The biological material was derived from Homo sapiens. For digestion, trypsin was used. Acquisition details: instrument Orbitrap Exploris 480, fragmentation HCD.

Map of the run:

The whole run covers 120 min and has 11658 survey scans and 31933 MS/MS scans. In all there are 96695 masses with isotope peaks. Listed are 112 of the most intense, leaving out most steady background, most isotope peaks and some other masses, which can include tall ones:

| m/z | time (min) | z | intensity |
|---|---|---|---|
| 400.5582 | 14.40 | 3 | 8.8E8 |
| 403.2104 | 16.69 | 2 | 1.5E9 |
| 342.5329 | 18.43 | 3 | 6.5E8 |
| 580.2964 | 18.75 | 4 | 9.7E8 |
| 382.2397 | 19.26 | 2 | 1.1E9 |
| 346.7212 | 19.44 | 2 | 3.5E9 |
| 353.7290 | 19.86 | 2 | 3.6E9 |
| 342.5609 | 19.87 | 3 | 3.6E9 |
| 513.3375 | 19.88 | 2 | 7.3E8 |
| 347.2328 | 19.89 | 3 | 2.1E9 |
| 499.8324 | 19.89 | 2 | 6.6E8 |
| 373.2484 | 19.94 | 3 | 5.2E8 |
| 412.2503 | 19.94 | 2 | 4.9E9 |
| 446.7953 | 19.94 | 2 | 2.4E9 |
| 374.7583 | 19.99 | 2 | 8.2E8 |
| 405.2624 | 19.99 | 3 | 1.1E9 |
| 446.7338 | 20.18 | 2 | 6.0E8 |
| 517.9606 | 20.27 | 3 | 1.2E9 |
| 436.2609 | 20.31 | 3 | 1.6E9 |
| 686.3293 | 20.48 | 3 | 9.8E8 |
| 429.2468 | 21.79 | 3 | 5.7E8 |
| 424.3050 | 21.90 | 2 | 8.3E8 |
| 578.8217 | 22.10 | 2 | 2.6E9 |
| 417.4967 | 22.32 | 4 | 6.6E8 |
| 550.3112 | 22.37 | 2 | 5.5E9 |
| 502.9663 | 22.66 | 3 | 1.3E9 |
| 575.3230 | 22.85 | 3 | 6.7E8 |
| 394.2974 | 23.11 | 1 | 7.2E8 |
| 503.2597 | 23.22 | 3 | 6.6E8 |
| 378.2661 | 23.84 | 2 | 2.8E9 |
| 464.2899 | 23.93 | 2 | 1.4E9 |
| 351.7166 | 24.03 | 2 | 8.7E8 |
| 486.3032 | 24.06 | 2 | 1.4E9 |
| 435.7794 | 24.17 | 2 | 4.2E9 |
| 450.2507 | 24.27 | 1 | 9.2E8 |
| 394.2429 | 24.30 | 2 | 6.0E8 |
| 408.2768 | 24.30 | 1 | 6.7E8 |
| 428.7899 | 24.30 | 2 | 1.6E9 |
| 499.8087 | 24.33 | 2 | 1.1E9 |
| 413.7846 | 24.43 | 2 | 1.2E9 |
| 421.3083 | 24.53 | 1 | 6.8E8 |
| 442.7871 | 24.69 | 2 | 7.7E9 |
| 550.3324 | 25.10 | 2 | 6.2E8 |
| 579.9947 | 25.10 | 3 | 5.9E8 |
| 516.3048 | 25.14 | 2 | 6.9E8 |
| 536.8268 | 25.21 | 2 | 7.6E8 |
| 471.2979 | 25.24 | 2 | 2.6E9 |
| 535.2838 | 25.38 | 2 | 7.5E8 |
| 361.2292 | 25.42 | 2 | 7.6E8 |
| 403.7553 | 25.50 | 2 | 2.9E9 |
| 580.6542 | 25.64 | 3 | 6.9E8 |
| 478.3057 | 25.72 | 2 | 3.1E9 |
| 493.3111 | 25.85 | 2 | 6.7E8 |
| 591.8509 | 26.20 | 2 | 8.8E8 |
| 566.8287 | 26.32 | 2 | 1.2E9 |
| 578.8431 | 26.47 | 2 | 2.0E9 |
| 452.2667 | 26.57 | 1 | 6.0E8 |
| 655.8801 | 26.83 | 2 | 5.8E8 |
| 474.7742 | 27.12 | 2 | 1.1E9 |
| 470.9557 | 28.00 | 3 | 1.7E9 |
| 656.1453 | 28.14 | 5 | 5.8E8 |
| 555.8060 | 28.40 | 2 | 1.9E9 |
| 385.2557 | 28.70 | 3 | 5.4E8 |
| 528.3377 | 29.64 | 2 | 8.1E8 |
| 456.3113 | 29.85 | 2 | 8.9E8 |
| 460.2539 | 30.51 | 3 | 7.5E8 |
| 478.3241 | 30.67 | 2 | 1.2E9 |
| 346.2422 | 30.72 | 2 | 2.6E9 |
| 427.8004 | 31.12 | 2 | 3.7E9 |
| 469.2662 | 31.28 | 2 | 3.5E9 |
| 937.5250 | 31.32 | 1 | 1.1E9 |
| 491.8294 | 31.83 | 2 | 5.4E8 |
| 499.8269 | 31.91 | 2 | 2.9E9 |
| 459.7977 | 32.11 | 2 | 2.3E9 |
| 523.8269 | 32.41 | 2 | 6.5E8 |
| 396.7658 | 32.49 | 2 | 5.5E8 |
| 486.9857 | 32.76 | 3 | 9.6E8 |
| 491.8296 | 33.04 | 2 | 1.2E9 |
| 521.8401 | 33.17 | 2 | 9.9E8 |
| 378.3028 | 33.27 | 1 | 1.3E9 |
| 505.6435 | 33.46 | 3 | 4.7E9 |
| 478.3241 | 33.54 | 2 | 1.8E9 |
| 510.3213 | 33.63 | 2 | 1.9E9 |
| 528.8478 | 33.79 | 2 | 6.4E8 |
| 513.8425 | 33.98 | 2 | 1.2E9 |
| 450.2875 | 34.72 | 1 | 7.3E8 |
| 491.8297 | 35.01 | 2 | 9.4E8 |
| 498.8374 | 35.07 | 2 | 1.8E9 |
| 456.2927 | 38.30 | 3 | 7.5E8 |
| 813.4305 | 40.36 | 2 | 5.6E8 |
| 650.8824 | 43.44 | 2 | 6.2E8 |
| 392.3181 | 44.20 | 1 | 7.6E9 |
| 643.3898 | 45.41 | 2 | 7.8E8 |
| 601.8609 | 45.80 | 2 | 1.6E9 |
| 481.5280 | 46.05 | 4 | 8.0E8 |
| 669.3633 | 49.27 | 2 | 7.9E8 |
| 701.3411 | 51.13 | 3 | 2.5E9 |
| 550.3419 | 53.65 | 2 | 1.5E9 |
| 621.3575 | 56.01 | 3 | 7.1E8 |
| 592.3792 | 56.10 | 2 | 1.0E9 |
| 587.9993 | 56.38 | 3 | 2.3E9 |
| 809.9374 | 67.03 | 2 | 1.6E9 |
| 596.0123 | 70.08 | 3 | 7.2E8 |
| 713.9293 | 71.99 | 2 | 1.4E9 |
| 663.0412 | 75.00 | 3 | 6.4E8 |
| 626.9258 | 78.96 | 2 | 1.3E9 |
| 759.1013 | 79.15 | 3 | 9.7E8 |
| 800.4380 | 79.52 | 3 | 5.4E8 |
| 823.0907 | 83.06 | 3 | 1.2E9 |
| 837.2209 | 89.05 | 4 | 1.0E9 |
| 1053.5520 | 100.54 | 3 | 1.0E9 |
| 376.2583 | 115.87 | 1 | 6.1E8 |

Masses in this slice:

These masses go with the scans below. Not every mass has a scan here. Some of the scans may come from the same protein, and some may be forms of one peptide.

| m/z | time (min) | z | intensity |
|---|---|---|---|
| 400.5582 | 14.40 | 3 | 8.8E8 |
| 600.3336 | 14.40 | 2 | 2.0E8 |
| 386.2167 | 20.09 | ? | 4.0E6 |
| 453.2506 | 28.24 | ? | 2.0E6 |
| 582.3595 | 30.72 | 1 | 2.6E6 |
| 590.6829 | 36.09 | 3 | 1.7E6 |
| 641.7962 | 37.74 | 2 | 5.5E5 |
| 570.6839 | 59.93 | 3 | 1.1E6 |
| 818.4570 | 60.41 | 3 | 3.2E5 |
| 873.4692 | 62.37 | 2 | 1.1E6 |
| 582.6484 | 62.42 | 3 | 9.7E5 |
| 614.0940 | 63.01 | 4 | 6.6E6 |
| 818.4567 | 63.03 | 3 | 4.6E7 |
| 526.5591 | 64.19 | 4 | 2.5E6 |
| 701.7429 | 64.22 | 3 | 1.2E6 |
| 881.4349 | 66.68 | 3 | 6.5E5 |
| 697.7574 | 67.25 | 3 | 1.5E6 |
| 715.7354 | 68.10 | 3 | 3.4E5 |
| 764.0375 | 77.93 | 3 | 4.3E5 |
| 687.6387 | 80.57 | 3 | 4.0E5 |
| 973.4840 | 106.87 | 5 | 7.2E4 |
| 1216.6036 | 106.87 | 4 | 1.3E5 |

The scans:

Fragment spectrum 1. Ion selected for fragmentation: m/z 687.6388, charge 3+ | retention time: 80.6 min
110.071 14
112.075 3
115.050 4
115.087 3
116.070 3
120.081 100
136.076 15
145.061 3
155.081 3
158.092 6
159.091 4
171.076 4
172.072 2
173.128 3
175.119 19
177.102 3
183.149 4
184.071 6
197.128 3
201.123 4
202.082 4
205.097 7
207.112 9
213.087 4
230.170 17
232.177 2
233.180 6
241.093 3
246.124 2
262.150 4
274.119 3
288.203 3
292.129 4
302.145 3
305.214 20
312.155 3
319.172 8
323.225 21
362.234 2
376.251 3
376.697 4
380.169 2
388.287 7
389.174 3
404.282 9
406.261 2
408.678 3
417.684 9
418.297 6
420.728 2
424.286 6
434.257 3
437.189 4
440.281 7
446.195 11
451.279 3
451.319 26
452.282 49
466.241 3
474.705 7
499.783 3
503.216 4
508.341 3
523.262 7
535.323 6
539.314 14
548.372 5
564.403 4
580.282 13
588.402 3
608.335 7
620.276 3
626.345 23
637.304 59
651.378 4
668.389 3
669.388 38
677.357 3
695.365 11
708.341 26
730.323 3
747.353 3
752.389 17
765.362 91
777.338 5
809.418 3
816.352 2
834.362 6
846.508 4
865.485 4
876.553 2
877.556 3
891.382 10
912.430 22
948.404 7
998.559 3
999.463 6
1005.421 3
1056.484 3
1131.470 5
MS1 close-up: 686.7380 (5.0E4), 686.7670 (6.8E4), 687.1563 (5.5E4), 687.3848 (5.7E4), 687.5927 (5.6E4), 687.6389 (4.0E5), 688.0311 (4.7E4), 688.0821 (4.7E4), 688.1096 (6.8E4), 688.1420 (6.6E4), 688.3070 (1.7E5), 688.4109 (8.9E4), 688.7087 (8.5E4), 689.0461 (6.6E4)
Best match: [+304.2071]-FSSC[+47.9847]GGGGGSFGAGGGFGSR (0.90)
Explained peaks: 120.081 (imm. F), 765.362 (y9), 637.304 (y7), 452.282 (b1), 708.341 (y8), 626.345 (b3), 912.430 (y10), 305.214 (tag ion), 175.119 (y1), 539.314 (b2), 580.282 (y6), 891.382 (b6), 319.172 (y3), 205.097 (internal FG), 608.335 (b3-H2O), 948.404 (b7), 523.262 (y5), 158.092 (y1-NH3), 184.071 (internal GGS-H2O), 999.463 (y11), 424.286 (a1), 834.362 (b5), 1131.470 (b10-H2O), 777.338 (b4), 115.050 (internal GG), 262.150 (y2), 202.082 (internal GGS), 292.129 (internal GSF), 145.061 (internal GS), 177.102 (internal FG-CO), 466.241 (y4), 1005.421 (b8), 1056.484 (y12), 747.353 (y9-H2O), 274.119 (internal GSF-H2O), 302.145 (y3-NH3), 620.276 (y7-NH3), 172.072 (internal GGG), 816.352 (b5-H2O)

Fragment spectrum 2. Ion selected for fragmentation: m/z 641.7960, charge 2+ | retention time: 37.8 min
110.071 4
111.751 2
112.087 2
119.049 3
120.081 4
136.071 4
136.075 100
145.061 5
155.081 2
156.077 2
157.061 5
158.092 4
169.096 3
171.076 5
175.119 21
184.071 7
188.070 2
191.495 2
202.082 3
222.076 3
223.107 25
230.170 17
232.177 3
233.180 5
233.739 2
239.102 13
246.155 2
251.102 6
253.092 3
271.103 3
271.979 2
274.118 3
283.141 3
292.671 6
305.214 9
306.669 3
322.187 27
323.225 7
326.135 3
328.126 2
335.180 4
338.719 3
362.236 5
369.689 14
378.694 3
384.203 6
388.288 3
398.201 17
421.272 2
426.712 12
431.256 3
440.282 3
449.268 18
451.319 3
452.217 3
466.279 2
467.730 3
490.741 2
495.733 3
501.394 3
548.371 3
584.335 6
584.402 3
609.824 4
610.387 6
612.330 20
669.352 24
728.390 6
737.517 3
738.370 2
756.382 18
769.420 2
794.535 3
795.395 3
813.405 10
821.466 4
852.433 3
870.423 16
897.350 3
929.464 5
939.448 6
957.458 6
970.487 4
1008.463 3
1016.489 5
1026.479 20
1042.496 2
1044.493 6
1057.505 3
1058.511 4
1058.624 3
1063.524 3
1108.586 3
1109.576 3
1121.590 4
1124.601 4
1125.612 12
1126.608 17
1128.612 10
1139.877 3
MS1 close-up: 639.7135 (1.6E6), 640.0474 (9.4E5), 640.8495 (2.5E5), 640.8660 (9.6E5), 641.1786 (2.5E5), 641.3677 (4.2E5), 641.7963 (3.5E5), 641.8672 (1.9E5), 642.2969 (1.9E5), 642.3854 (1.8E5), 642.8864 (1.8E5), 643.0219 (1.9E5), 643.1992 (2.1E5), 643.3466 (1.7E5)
Best match: [+304.2071]-GSYGSGGSSYG (0.99)
Explained peaks: 136.075 (imm. Y), 223.107 (internal SY-CO), 669.352 (b4), 1026.479 (b9-H2O), 612.330 (b3), 756.382 (b5), 449.268 (b2), 870.423 (b7), 239.102 (y2), 813.405 (b6), 305.214 (tag ion), 184.071 (internal GSG-H2O), 1044.493 (b9), 939.448 (b8-H2O), 728.390 (a5), 251.102 (internal SY), 584.335 (a3), 957.458 (b8), 1016.489 (a9), 362.236 (b1), 145.061 (internal GS), 929.464 (a8), 795.395 (b6-H2O), 202.082 (internal GSG), 431.256 (b2-H2O), 326.135 (y3), 738.370 (b5-H2O), 421.272 (a2)

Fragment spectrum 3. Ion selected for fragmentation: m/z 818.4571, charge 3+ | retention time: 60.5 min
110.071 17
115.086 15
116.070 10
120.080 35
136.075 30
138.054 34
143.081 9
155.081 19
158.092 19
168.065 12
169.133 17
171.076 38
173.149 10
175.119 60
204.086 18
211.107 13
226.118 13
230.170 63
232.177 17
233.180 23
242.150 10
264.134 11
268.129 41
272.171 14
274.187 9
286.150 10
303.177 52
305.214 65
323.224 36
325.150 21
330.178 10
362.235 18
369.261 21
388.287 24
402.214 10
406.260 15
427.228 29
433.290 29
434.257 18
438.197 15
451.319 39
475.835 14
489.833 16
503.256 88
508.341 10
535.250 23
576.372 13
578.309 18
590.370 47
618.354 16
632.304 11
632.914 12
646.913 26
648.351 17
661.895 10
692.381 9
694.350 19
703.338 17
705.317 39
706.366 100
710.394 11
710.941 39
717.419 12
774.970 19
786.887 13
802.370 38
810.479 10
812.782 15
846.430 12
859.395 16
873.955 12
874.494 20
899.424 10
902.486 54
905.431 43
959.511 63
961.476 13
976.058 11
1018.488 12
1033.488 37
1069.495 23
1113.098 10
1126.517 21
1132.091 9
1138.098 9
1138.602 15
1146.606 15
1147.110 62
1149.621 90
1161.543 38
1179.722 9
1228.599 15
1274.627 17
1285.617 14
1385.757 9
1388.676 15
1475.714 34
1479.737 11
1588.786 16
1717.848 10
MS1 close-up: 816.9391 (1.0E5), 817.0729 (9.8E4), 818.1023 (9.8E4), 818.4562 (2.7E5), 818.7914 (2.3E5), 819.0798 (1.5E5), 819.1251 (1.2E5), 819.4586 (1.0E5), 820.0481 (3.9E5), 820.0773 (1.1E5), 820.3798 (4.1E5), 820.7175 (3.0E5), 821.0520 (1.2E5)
Best match: [+304.2071]-K[+304.2071]QISNLQQSISDAEQR (0.99)
Explained peaks: 503.256 (y4), 305.214 (tag ion), 175.119 (y1), 303.177 (y2), 590.370 (b5++), 905.431 (y8), 710.941 (b7++), 705.317 (y6), 1161.543 (y10), 1033.488 (y9), 1475.714 (y13), 433.290 (b2++), 646.913 (b6++), 369.261 (b1++), 774.970 (b8++), 158.092 (y1-NH3), 1274.627 (y11), 1588.786 (y14), 489.833 (b3++), 1388.676 (y12), 812.782 (precursor-NH3+++), 976.058 (b12++), 286.150 (y2-NH3), 1179.722 (b5)

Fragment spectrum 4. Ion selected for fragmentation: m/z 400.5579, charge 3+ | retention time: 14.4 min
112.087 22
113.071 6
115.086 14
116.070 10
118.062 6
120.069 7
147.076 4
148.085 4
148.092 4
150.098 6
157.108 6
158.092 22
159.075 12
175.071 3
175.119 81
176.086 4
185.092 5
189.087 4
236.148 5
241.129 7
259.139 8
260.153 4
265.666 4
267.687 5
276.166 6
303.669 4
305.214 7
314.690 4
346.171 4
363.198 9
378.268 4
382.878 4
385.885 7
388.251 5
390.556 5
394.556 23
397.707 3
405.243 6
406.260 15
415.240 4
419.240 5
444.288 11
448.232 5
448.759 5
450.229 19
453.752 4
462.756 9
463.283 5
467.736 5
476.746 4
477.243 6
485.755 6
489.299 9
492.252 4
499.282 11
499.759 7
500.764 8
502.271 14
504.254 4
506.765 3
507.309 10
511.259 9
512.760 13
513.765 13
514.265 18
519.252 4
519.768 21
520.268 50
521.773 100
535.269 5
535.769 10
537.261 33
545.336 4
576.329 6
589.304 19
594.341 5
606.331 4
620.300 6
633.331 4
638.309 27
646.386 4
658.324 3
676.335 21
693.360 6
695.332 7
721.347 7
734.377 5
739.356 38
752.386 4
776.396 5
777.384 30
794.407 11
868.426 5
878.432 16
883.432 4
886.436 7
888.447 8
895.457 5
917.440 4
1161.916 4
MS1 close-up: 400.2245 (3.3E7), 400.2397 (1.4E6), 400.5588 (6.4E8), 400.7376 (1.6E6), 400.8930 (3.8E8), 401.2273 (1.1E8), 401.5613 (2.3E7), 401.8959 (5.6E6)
Best match: [+304.2071]-TTSSSTRR (0.95)
Explained peaks: 175.119 (y1), 777.384 (y7-NH3), 394.556 (precursor-H2O+++), 112.087 (imm. R-NH3), 158.092 (y1-NH3), 676.335 (y6-NH3), 589.304 (y5-NH3), 406.260 (b1), 502.271 (y4-NH3), 794.407 (y7), 507.309 (b2), 489.299 (b2-H2O), 305.214 (tag ion), 576.329 (b3-H2O), 157.108 (y1-H2O), 693.360 (y6), 594.341 (b3), 776.396 (y7-H2O), 260.153 (y4++), 303.669 (y5++), 378.268 (a1), 415.240 (y3-NH3), 606.331 (y5), 397.707 (y7++)

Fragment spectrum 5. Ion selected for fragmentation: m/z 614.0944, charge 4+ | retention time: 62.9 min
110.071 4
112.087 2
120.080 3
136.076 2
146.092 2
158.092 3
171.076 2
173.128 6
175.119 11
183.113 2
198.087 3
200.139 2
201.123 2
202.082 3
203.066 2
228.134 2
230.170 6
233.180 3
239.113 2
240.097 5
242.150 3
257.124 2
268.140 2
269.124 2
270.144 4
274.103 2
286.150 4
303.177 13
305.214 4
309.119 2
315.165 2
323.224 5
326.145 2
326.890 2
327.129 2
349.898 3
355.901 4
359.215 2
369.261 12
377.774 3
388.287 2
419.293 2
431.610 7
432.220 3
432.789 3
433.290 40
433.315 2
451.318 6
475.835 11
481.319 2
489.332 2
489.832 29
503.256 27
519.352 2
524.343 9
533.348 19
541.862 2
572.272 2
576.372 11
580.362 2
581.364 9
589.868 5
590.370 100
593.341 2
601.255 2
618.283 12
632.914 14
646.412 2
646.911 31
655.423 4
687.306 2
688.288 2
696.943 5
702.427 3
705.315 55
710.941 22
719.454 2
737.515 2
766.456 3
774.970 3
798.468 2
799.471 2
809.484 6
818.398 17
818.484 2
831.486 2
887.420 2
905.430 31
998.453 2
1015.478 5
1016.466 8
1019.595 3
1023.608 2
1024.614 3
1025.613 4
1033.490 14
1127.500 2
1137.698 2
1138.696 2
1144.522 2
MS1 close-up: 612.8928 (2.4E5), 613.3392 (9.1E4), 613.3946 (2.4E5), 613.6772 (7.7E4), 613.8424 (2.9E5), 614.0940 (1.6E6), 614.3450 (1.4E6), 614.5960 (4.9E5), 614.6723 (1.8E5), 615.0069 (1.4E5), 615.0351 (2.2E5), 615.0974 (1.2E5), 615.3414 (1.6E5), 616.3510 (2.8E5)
The same neutral mass as scan 3, in a different charge state, but 2 min later. Recurring here: that scan's b7++, b8++, y1, y2, y4, y6, y8 and y9.
Best match: [+304.2071]-K[+304.2071]QISNLQQSISDAEQR (0.99)
Explained peaks: 590.370 (b5++), 705.315 (y6), 433.290 (b2++), 646.911 (b6++), 905.430 (y8), 489.832 (b3++), 503.256 (y4), 710.941 (b7++), 533.348 (b4++), 818.398 (y7), 1033.490 (y9), 303.177 (y2), 618.283 (y5), 369.261 (b1++), 175.119 (y1), 524.343 (b4-H2O++), 581.364 (b5-H2O++), 1016.466 (y9-NH3), 173.128 (internal IS-CO), 809.484 (b9-H2O++), 1015.478 (y9-H2O), 286.150 (y2-NH3), 305.214 (tag ion), 158.092 (y1-NH3), 242.150 (internal QI), 432.220 (y3), 774.970 (b8++), 702.427 (b7-NH3++), 202.082 (internal SN), 766.456 (b8-NH3++), 228.134 (internal NL), 200.139 (internal NL-CO), 818.484 (b9++), 183.113 (internal IS-H2O), 688.288 (y6-NH3), 315.165 (internal ISN), 1144.522 (y10-NH3), 201.123 (internal IS), 887.420 (y8-H2O), 203.066 (internal SD), 687.306 (y6-H2O), 112.087 (imm. R-NH3), 257.124 (internal QQ), 737.515 (b1), 274.103 (internal SDA), 572.272 (y10-H2O++), 481.319 (b3-NH3++), 601.255 (y5-NH3)

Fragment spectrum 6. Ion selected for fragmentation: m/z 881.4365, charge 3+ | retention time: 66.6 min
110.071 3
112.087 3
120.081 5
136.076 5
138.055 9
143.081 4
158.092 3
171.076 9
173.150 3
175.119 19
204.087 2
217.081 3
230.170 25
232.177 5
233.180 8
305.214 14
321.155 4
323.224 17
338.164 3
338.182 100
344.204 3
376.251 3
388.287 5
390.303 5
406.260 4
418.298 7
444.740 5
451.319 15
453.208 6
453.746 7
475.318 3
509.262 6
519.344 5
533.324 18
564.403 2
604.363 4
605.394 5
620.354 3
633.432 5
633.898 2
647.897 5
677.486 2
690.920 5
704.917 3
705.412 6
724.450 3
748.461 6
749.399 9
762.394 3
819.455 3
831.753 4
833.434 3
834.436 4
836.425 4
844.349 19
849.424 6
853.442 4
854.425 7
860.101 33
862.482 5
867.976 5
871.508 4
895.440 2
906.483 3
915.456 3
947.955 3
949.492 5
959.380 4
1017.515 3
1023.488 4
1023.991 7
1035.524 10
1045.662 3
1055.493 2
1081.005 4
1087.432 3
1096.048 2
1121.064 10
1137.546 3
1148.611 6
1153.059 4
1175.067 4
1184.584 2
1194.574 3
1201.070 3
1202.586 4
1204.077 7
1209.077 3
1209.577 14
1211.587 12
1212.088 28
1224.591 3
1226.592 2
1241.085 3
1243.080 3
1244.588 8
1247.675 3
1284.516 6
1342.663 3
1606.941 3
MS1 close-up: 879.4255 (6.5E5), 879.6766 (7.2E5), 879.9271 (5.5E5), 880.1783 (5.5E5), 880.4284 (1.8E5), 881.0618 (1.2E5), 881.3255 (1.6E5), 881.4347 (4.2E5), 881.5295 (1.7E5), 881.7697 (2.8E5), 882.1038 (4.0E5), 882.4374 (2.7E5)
Best match: [+304.2071]-LDSELK[+304.2071]NM[+15.9949]QDM[+31.9898]VEDYR (0.85) / other (0.15)
Explained peaks: 338.182 (y2), 860.101 (precursor-CH4SO+++), 175.119 (y1), 844.349 (y6), 533.324 (b2), 305.214 (tag ion), 749.399 (b4), 418.298 (b1), 1023.991 (y14-CH4SO++ isotope), 1284.516 (y10-CH4SO), 453.208 (y3), 705.412 (b7++ isotope), 390.303 (a1), 862.482 (b5), 136.076 (imm. Y), 647.897 (b6++), 959.380 (y7), 1153.059 (b14++), 1023.488 (y14-CH4SO++), 321.155 (y2-NH3), 704.917 (b7++), 1087.432 (y8), 158.092 (y1-NH3), 620.354 (b3), 112.087 (imm. R-NH3), 1055.493 (y14++)

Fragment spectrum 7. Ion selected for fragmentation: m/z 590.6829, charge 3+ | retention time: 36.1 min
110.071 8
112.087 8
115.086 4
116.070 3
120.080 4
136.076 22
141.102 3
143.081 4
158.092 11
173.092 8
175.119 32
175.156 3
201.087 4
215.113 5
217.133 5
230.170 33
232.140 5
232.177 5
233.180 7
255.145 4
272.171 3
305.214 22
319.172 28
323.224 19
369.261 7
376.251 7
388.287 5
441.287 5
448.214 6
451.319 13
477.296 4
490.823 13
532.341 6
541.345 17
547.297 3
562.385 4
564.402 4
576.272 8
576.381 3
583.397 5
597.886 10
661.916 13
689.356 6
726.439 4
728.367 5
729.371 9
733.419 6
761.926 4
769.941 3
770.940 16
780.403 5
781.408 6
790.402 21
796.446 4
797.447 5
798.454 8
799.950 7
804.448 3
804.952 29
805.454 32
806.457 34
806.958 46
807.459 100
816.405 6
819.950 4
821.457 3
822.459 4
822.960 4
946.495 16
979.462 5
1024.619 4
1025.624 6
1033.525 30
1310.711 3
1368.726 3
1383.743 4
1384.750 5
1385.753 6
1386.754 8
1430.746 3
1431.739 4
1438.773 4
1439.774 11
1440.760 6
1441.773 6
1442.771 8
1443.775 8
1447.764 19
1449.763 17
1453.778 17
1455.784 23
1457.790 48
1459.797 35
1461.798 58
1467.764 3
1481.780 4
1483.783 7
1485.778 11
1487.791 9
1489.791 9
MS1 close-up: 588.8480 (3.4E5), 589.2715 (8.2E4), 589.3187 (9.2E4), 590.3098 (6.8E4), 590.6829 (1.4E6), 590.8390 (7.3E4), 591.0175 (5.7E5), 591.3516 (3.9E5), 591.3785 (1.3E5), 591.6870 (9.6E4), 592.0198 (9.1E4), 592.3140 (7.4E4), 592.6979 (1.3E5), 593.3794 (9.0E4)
Best match: [+304.2071]-K[+304.2071]SGVTIQESGR (0.99)
Explained peaks: 175.119 (y1), 1033.525 (y10), 319.172 (y3), 305.214 (tag ion), 790.402 (y7), 541.345 (b5++), 946.495 (y9), 490.823 (b4++), 661.916 (b7++), 158.092 (y1-NH3), 597.886 (b6++), 576.272 (y5), 112.087 (imm. R-NH3), 369.261 (b1++), 448.214 (y4), 689.356 (y6), 532.341 (b5-H2O++), 232.140 (y2), 441.287 (b3++), 215.113 (y2-NH3), 726.439 (b8++)

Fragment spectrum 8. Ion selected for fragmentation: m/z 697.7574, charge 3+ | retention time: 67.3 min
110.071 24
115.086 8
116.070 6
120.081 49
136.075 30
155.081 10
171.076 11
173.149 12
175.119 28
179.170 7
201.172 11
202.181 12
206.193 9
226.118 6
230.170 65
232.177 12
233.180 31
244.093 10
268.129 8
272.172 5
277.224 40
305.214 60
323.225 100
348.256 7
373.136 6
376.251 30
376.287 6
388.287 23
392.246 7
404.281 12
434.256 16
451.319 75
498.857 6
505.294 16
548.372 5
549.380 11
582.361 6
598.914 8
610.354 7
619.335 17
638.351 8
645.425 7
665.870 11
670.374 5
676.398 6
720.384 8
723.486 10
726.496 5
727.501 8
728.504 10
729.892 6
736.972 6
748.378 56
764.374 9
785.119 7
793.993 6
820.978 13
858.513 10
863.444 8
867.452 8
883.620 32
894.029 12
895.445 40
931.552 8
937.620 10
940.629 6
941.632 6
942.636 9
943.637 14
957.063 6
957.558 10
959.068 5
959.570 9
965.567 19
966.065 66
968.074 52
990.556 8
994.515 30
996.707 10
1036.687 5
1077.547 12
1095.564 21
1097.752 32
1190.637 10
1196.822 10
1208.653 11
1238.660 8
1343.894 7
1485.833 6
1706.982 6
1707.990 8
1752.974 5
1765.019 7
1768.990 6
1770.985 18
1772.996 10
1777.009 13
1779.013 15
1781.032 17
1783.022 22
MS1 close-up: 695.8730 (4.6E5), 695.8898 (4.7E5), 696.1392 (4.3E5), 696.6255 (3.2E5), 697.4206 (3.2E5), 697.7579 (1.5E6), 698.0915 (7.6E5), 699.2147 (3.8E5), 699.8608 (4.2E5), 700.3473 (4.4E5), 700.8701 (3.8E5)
Best match: [+304.2071]-AENEFVTLK[+304.2071]K[+304.2071] (0.50) / [+304.2071]-AENEFVTIK[+304.2071]K[+304.2071] (0.50)
I/L variants: identical fragment masses.
Explained peaks for the leading candidate: 451.319 (y1), 305.214 (tag ion), 748.378 (b4), 120.081 (imm. F), 895.445 (b5), 1097.752 (y4), 883.620 (y2), 994.515 (b6), 376.251 (b1), 1095.564 (b7), 619.335 (b3), 505.294 (b2), 820.978 (b9++), 1077.547 (b7-H2O), 1208.653 (b8), 549.380 (y4++), 1196.822 (y5), 996.707 (y3), 1190.637 (b8-H2O), 858.513 (y9++), 867.452 (a5), 598.914 (y5++), 720.384 (a4), 1343.894 (y6), 348.256 (a1), 736.972 (y7++), 498.857 (y3++), 373.136 (internal ENE), 793.993 (y8++)

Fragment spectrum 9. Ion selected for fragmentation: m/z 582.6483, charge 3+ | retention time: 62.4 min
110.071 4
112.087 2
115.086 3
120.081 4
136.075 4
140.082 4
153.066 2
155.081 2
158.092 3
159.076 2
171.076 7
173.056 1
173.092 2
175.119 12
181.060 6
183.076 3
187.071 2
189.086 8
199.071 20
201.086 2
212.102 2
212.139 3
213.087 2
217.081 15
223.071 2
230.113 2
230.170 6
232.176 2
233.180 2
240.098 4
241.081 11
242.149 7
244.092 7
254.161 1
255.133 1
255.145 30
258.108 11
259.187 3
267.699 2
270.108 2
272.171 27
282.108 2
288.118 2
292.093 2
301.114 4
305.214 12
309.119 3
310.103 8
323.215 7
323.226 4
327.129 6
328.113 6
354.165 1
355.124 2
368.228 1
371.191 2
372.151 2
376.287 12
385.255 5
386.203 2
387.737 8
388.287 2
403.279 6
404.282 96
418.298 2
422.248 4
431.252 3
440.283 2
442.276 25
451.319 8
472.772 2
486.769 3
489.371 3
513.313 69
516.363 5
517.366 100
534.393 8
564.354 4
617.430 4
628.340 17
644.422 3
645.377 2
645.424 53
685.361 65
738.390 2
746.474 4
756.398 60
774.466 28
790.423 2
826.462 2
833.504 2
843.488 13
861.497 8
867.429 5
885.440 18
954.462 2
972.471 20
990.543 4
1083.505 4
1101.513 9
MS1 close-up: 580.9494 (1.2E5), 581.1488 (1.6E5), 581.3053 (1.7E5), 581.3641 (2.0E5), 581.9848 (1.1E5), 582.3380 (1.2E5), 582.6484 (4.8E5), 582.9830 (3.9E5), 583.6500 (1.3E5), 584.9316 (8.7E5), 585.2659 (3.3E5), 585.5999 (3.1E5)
Best match: [+304.2071]-VIQESEAGDAGLPR (0.99)
Explained peaks: 517.366 (b2), 404.282 (b1), 513.313 (y5), 685.361 (y7), 756.398 (y8), 645.424 (b3), 255.145 (y2-NH3), 774.466 (b4), 272.171 (y2), 442.276 (y4), 972.471 (y10), 199.071 (internal ES-H2O), 885.440 (y9), 628.340 (y6), 217.081 (internal ES), 843.488 (b5-H2O), 376.287 (a1), 305.214 (tag ion), 175.119 (y1), 258.108 (internal QE), 1101.513 (y11), 861.497 (b5), 189.086 (internal ES-CO), 242.149 (internal IQ), 244.092 (internal AGD), 867.429 (y9-H2O), 385.255 (y3), 617.430 (a3), 240.098 (internal QE-H2O), 746.474 (a4), 990.543 (b6), 301.114 (internal GDAG), 1083.505 (y11-H2O), 489.371 (a2), 183.076 (internal EA-H2O), 158.092 (y1-NH3), 288.118 (internal SEA), 173.092 (internal EA-CO), 954.462 (y10-H2O), 738.390 (y8-H2O), 270.108 (internal SEA-H2O), 230.113 (internal QE-CO), 112.087 (imm. R-NH3), 187.071 (internal DA), 159.076 (internal DA-CO), 833.504 (a5), 371.191 (internal IQE), 201.086 (internal EA), 254.161 (y2-H2O), 368.228 (y3-NH3), 173.056 (internal GD)

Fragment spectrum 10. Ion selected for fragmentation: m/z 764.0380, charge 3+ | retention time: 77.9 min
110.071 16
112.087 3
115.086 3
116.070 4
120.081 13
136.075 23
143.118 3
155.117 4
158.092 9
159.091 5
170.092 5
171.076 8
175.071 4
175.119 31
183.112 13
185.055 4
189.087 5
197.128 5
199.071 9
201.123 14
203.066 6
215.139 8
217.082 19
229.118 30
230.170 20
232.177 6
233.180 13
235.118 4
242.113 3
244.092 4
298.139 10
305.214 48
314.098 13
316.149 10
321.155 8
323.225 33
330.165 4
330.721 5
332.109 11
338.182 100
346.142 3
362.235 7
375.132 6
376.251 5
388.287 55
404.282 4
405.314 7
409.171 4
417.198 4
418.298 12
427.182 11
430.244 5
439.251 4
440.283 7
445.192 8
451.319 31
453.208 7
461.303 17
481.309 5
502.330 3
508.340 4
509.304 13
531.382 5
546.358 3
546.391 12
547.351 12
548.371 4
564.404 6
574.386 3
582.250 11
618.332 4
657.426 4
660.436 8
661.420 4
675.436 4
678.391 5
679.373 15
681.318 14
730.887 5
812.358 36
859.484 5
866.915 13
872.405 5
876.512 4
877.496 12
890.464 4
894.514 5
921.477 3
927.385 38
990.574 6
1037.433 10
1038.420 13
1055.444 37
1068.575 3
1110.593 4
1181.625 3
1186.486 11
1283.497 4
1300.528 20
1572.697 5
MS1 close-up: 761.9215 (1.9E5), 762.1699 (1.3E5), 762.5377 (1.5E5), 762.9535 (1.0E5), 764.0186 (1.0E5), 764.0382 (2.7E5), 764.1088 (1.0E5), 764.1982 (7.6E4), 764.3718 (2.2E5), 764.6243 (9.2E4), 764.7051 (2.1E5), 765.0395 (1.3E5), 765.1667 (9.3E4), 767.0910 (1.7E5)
Against scan 6, this peptide measures about 352.20 Da lighter. Shared peaks include scan 6's y1, y2 and y3.
Best match: LDSELK[+304.2071]NMQDMVEDYR (0.99)
Explained peaks: 338.182 (y2), 305.214 (tag ion), 927.385 (y7), 1055.444 (y8), 812.358 (y6), 175.119 (y1), 229.118 (b2), 136.075 (imm. Y), 1300.528 (y10), 217.082 (internal SE), 681.318 (y5), 201.123 (a2), 314.098 (internal DSE-H2O), 1038.420 (y8-NH3), 866.915 (y11++), 547.351 (internal K[+304.2071]N), 546.391 (internal LK[+304.2071]), 332.109 (internal DSE), 427.182 (b4-H2O), 1186.486 (y9), 582.250 (y4), 1037.433 (y8-H2O), 298.139 (b3-H2O), 316.149 (b3), 158.092 (y1-NH3), 199.071 (internal SE-H2O), 660.436 (internal LK[+304.2071]N), 445.192 (b4), 321.155 (y2-NH3), 453.208 (y3), 990.574 (b6), 203.066 (internal DS), 375.132 (internal MQD), 678.391 (internal K[+304.2071]NM), 189.087 (internal SE-CO), 330.165 (internal SEL), 657.426 (internal ELK[+304.2071]-H2O), 675.436 (internal ELK[+304.2071]), 175.071 (internal DS-CO), 1283.497 (y10-NH3), 618.332 (b8++), 244.092 (internal QD), 417.198 (a4), 185.055 (internal DS-H2O), 346.142 (internal DMV), 112.087 (imm. R-NH3)

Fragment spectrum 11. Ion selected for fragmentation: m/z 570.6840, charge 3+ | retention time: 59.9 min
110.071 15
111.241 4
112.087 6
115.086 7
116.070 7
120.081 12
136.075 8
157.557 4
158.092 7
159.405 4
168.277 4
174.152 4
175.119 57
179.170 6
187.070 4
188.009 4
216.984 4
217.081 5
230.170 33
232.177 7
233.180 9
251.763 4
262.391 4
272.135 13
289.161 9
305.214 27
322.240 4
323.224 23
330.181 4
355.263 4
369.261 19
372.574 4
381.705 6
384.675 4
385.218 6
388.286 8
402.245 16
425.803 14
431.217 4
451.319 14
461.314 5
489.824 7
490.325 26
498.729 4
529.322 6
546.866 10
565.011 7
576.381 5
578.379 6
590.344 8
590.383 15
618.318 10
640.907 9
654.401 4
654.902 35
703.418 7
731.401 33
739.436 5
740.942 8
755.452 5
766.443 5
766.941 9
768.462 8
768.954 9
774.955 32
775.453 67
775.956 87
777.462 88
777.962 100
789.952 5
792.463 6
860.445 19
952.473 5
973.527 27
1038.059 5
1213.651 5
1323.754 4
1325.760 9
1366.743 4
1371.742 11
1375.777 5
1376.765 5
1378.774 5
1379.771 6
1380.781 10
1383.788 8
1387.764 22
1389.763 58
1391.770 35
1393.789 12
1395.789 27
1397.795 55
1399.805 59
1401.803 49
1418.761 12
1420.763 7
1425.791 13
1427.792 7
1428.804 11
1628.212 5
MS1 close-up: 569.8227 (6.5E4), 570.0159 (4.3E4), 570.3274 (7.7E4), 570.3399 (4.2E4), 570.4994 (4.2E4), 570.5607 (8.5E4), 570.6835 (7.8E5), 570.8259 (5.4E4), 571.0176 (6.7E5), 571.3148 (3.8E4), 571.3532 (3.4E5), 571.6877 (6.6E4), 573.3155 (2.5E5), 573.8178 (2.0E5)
Best match: [+304.2071]-K[+304.2071]IEISELNR (0.99)
Explained peaks: 175.119 (y1), 654.902 (b6++), 731.401 (y6), 973.527 (y8), 305.214 (tag ion), 490.325 (b3++), 369.261 (b1++), 860.445 (y7), 402.245 (y3), 590.383 (b5++), 425.803 (b2++), 272.135 (y2-NH3), 618.318 (y5), 546.866 (b4++), 289.161 (y2), 768.462 (b8++), 158.092 (y1-NH3), 565.011 (precursor-NH3+++), 112.087 (imm. R-NH3), 385.218 (y3-NH3)

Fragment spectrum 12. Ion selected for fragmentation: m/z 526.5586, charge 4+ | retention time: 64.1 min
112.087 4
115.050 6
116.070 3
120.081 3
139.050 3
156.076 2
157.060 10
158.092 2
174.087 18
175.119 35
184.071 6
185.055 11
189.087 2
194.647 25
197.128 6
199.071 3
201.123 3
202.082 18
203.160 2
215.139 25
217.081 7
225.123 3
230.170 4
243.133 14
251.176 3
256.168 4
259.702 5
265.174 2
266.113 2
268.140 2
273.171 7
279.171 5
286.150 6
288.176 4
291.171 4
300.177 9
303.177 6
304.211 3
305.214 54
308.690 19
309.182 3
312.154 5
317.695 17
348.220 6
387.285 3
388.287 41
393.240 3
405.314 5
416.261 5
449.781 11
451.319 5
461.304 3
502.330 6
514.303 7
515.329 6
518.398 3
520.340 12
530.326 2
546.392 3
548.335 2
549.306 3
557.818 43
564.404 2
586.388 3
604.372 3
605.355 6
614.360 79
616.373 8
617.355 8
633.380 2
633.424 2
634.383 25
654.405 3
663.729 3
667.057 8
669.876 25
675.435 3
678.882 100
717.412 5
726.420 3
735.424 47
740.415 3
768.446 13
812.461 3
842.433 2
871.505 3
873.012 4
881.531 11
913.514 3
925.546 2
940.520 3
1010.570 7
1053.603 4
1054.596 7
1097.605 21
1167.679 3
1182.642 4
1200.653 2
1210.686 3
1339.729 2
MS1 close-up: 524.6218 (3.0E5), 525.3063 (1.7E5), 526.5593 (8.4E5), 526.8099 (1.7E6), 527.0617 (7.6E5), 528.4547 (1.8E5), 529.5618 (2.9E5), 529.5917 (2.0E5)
Best match: NSK[+304.2071]IEISELNRVIQR (0.99)
Explained peaks: 678.882 (y11++), 614.360 (y10++), 305.214 (tag ion), 735.424 (y12++), 557.818 (y9++), 175.119 (y1), 215.139 (internal IE-CO), 634.383 (b3), 669.876 (y11-H2O++), 1097.605 (y9-NH3), 308.690 (b3-H2O++), 174.087 (a2), 202.082 (b2), 317.695 (b3++), 243.133 (internal IE), 768.446 (y6-NH3), 520.340 (internal SK[+304.2071]), 449.781 (y7++), 881.531 (y7-NH3), 185.055 (b2-NH3), 616.373 (b3-H2O), 617.355 (b3-NH3), 217.081 (internal SE), 514.303 (y8++), 1010.570 (y8-NH3), 502.330 (internal SK[+304.2071]-H2O), 605.355 (y10-H2O++), 515.329 (y4), 184.071 (b2-H2O), 286.150 (y2-NH3), 303.177 (y2), 416.261 (y3), 112.087 (imm. R-NH3), 675.435 (internal K[+304.2071]IE), 1210.686 (y10-NH3), 726.420 (y12-H2O++), 309.182 (b3-NH3++), 518.398 (internal K[+304.2071]I-CO), 546.392 (internal K[+304.2071]I), 393.240 (y6++), 663.729 (y14+++), 654.405 (y5-NH3), 201.123 (internal IS), 549.306 (y9-NH3++), 199.071 (internal SE-H2O), 225.123 (internal IE-H2O), 633.424 (internal SK[+304.2071]I), 1339.729 (y11-NH3), 158.092 (y1-NH3), 189.087 (internal SE-CO)

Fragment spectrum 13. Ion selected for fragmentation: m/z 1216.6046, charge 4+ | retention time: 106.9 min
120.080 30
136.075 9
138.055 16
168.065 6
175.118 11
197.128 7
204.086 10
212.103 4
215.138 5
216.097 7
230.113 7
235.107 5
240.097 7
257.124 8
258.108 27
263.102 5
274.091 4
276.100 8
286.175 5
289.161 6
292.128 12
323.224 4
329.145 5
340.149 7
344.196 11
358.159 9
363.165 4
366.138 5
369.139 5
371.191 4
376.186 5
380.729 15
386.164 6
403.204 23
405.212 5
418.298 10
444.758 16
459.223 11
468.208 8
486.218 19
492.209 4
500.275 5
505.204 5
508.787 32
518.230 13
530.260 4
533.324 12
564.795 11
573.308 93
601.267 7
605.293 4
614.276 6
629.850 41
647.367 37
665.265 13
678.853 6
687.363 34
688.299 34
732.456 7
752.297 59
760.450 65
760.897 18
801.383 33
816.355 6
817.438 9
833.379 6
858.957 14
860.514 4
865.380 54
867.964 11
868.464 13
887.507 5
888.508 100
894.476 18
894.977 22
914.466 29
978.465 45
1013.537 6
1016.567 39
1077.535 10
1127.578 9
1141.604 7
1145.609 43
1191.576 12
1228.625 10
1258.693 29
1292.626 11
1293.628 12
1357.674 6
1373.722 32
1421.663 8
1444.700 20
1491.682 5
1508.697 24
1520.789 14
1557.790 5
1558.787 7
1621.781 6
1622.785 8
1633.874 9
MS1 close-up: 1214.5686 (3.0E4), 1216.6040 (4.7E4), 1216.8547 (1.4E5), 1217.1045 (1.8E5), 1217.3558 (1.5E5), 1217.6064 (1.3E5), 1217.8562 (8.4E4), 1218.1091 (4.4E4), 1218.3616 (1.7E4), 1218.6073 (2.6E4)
Best match: [+304.2071]-LDNLQQEIDFLTALYQAELSQM[+15.9949]QTQISETNVILSM[+15.9949]DNNR (0.99)
Explained peaks: 888.508 (b5), 760.450 (b4), 752.297 (y6), 865.380 (y7), 978.465 (y8), 1145.609 (b7), 1016.567 (b6), 647.367 (b3), 688.299 (y6-CH4SO), 801.383 (y7-CH4SO), 1373.722 (b9), 120.080 (imm. F), 914.466 (y8-CH4SO), 1258.693 (b8), 258.108 (internal QE), 1508.697 (y13), 403.204 (y3), 1444.700 (y13-CH4SO), 486.218 (internal QEID), 1520.789 (b10), 518.230 (y4), 665.265 (y5), 533.324 (b2), 292.128 (internal YQ), 1191.576 (y10), 1293.628 (y11 isotope), 1292.626 (y11), 175.118 (y1), 418.298 (b1), 1228.625 (y11-CH4SO), 1077.535 (y9), 1127.578 (y10-CH4SO), 1633.874 (b11), 136.075 (imm. Y), 358.159 (internal EID), 276.100 (internal QM[+15.9949]), 1622.785 (y14 isotope), 257.124 (internal QQ), 1421.663 (y12), 197.128 (internal LT-H2O), 216.097 (internal SQ), 230.113 (internal QT), 1558.787 (y14-CH4SO isotope), 601.267 (y5-CH4SO), 240.097 (internal QE-H2O), 732.456 (a4), 340.149 (internal EID-H2O), 1621.781 (y14), 1013.537 (y9-CH4SO), 1357.674 (y12-CH4SO), 386.164 (internal QQE), 289.161 (y2), 263.102 (internal DF), 1557.790 (y14-CH4SO), 235.107 (internal DF-CO), 405.212 (internal LYQ), 286.175 (internal LTA), 376.186 (internal IDF), 1491.682 (y13-NH3), 329.145 (internal QAE), 215.138 (internal LT), 505.204 (internal QM[+15.9949]QT), 530.260 (y9-H2O++), 363.165 (internal YQA), 212.103 (internal QT-H2O), 371.191 (internal QEI), 860.514 (a5), 492.209 (internal YQAE)

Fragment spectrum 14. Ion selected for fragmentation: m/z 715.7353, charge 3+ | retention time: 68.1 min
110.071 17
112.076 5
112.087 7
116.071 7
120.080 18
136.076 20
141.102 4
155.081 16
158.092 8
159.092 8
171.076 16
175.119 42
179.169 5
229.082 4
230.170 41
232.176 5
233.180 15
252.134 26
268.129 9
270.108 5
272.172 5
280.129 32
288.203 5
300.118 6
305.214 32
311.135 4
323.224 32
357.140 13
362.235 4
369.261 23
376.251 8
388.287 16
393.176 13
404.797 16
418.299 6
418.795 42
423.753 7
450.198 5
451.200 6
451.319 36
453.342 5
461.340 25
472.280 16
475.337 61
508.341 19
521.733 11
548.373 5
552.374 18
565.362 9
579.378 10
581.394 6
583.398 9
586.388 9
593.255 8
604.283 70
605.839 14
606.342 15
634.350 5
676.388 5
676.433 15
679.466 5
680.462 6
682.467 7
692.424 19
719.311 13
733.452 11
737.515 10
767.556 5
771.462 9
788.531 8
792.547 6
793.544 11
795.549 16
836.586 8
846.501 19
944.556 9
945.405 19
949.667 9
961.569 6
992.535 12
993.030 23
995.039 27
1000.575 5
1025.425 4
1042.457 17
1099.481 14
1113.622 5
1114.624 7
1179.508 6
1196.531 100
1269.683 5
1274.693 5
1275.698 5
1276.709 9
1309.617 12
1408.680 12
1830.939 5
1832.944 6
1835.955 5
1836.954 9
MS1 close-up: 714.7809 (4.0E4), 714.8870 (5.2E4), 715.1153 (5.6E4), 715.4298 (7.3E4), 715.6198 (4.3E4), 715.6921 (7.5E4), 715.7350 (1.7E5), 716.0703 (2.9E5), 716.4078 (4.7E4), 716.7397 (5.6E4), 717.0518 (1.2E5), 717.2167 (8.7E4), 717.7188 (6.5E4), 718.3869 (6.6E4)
Best match: [+304.2071]-K[+304.2071]VLPGPPEDWNER (0.99)
Explained peaks: 1196.531 (y10), 604.283 (y4), 475.337 (b3++), 418.795 (b2++), 175.119 (y1), 305.214 (tag ion), 252.134 (internal PGP), 369.261 (b1++), 945.405 (y7), 552.374 (b5++), 1042.457 (y8), 1099.481 (y9), 719.311 (y5), 1309.617 (y11), 1408.680 (y12), 521.733 (y8++), 737.515 (b1), 771.462 (b9++), 949.667 (b3), 158.092 (y1-NH3), 159.092 (imm. W), 836.586 (b2), 593.255 (internal PGPPED), 112.087 (imm. R-NH3), 1179.508 (y10-NH3), 1025.425 (y8-NH3)

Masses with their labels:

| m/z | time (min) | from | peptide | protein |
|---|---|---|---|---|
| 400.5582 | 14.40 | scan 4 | [+304.2071]-TTSSSTRR | KRT1 (or a close relative), a contaminant |
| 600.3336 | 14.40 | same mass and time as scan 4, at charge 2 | [+304.2071]-TTSSSTRR | KRT1 (or a close relative), a contaminant |
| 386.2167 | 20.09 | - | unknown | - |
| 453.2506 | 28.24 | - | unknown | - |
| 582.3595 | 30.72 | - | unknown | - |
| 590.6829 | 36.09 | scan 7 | [+304.2071]-K[+304.2071]SGVTIQESGR | SYNPO2 |
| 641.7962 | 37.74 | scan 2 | [+304.2071]-GSYGSGGSSYG | KRT1 (or a close relative), a contaminant |
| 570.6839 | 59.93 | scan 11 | [+304.2071]-K[+304.2071]IEISELNR | KRT1 (or a close relative), a contaminant |
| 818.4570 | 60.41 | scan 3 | [+304.2071]-K[+304.2071]QISNLQQSISDAEQR | KRT1 (or a close relative), a contaminant |
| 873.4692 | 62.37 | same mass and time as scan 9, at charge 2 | [+304.2071]-VIQESEAGDAGLPR | SYNPO2 (or a close relative) |
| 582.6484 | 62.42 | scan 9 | [+304.2071]-VIQESEAGDAGLPR | SYNPO2 (or a close relative) |
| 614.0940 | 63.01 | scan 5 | [+304.2071]-K[+304.2071]QISNLQQSISDAEQR | KRT1 (or a close relative), a contaminant |
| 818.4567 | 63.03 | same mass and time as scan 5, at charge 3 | [+304.2071]-K[+304.2071]QISNLQQSISDAEQR | KRT1 (or a close relative), a contaminant |
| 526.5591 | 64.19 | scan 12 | NSK[+304.2071]IEISELNRVIQR | KRT1 (or a close relative), a contaminant |
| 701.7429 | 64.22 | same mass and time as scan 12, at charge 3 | NSK[+304.2071]IEISELNRVIQR | KRT1 (or a close relative), a contaminant |
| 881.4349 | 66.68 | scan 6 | [+304.2071]-LDSELK[+304.2071]NM[+15.9949]QDM[+31.9898]VEDYR | KRT1 (or a close relative), a contaminant |
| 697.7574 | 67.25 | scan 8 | [+304.2071]-AENEFVTLK[+304.2071]K[+304.2071] (I or L uncertain) | KRT1 (or a close relative), a contaminant |
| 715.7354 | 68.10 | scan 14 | [+304.2071]-K[+304.2071]VLPGPPEDWNER | SYNPO2 |
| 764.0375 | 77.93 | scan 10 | LDSELK[+304.2071]NMQDMVEDYR | KRT1 (or a close relative), a contaminant |
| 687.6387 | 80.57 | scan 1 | [+304.2071]-FSSC[+47.9847]GGGGGSFGAGGGFGSR | KRT1 (or a close relative), a contaminant |
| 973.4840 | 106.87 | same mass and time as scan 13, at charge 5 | [+304.2071]-LDNLQQEIDFLTALYQAELSQM[+15.9949]QTQISETNVILSM[+15.9949]DNNR | KRT1 (or a close relative), a contaminant |
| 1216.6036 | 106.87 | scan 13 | [+304.2071]-LDNLQQEIDFLTALYQAELSQM[+15.9949]QTQISETNVILSM[+15.9949]DNNR | KRT1 (or a close relative), a contaminant |

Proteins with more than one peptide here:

- Scans 1, 2, 3, 4, 5, 6, 8, 10, 11, 12 and 13: 9 peptides of Keratin, type II cytoskeletal 1 (KRT1, P04264), a common contaminant. These scans cover residues 31-38, 46-65, 252-267, 280-289, 305-343, 393-407, 417-432 and 550-560 of its 644 residues. 2 of the peptides could also come from a close relative.
- Scans 7, 9 and 14: 3 peptides of Isoform 2 of Synaptopodin-2 (SYNPO2, Q9UMS6-2). These scans cover residues 270-283, 1078-1088 and 1167-1179 of its 1261 residues. 1 of the peptides could also come from a close relative.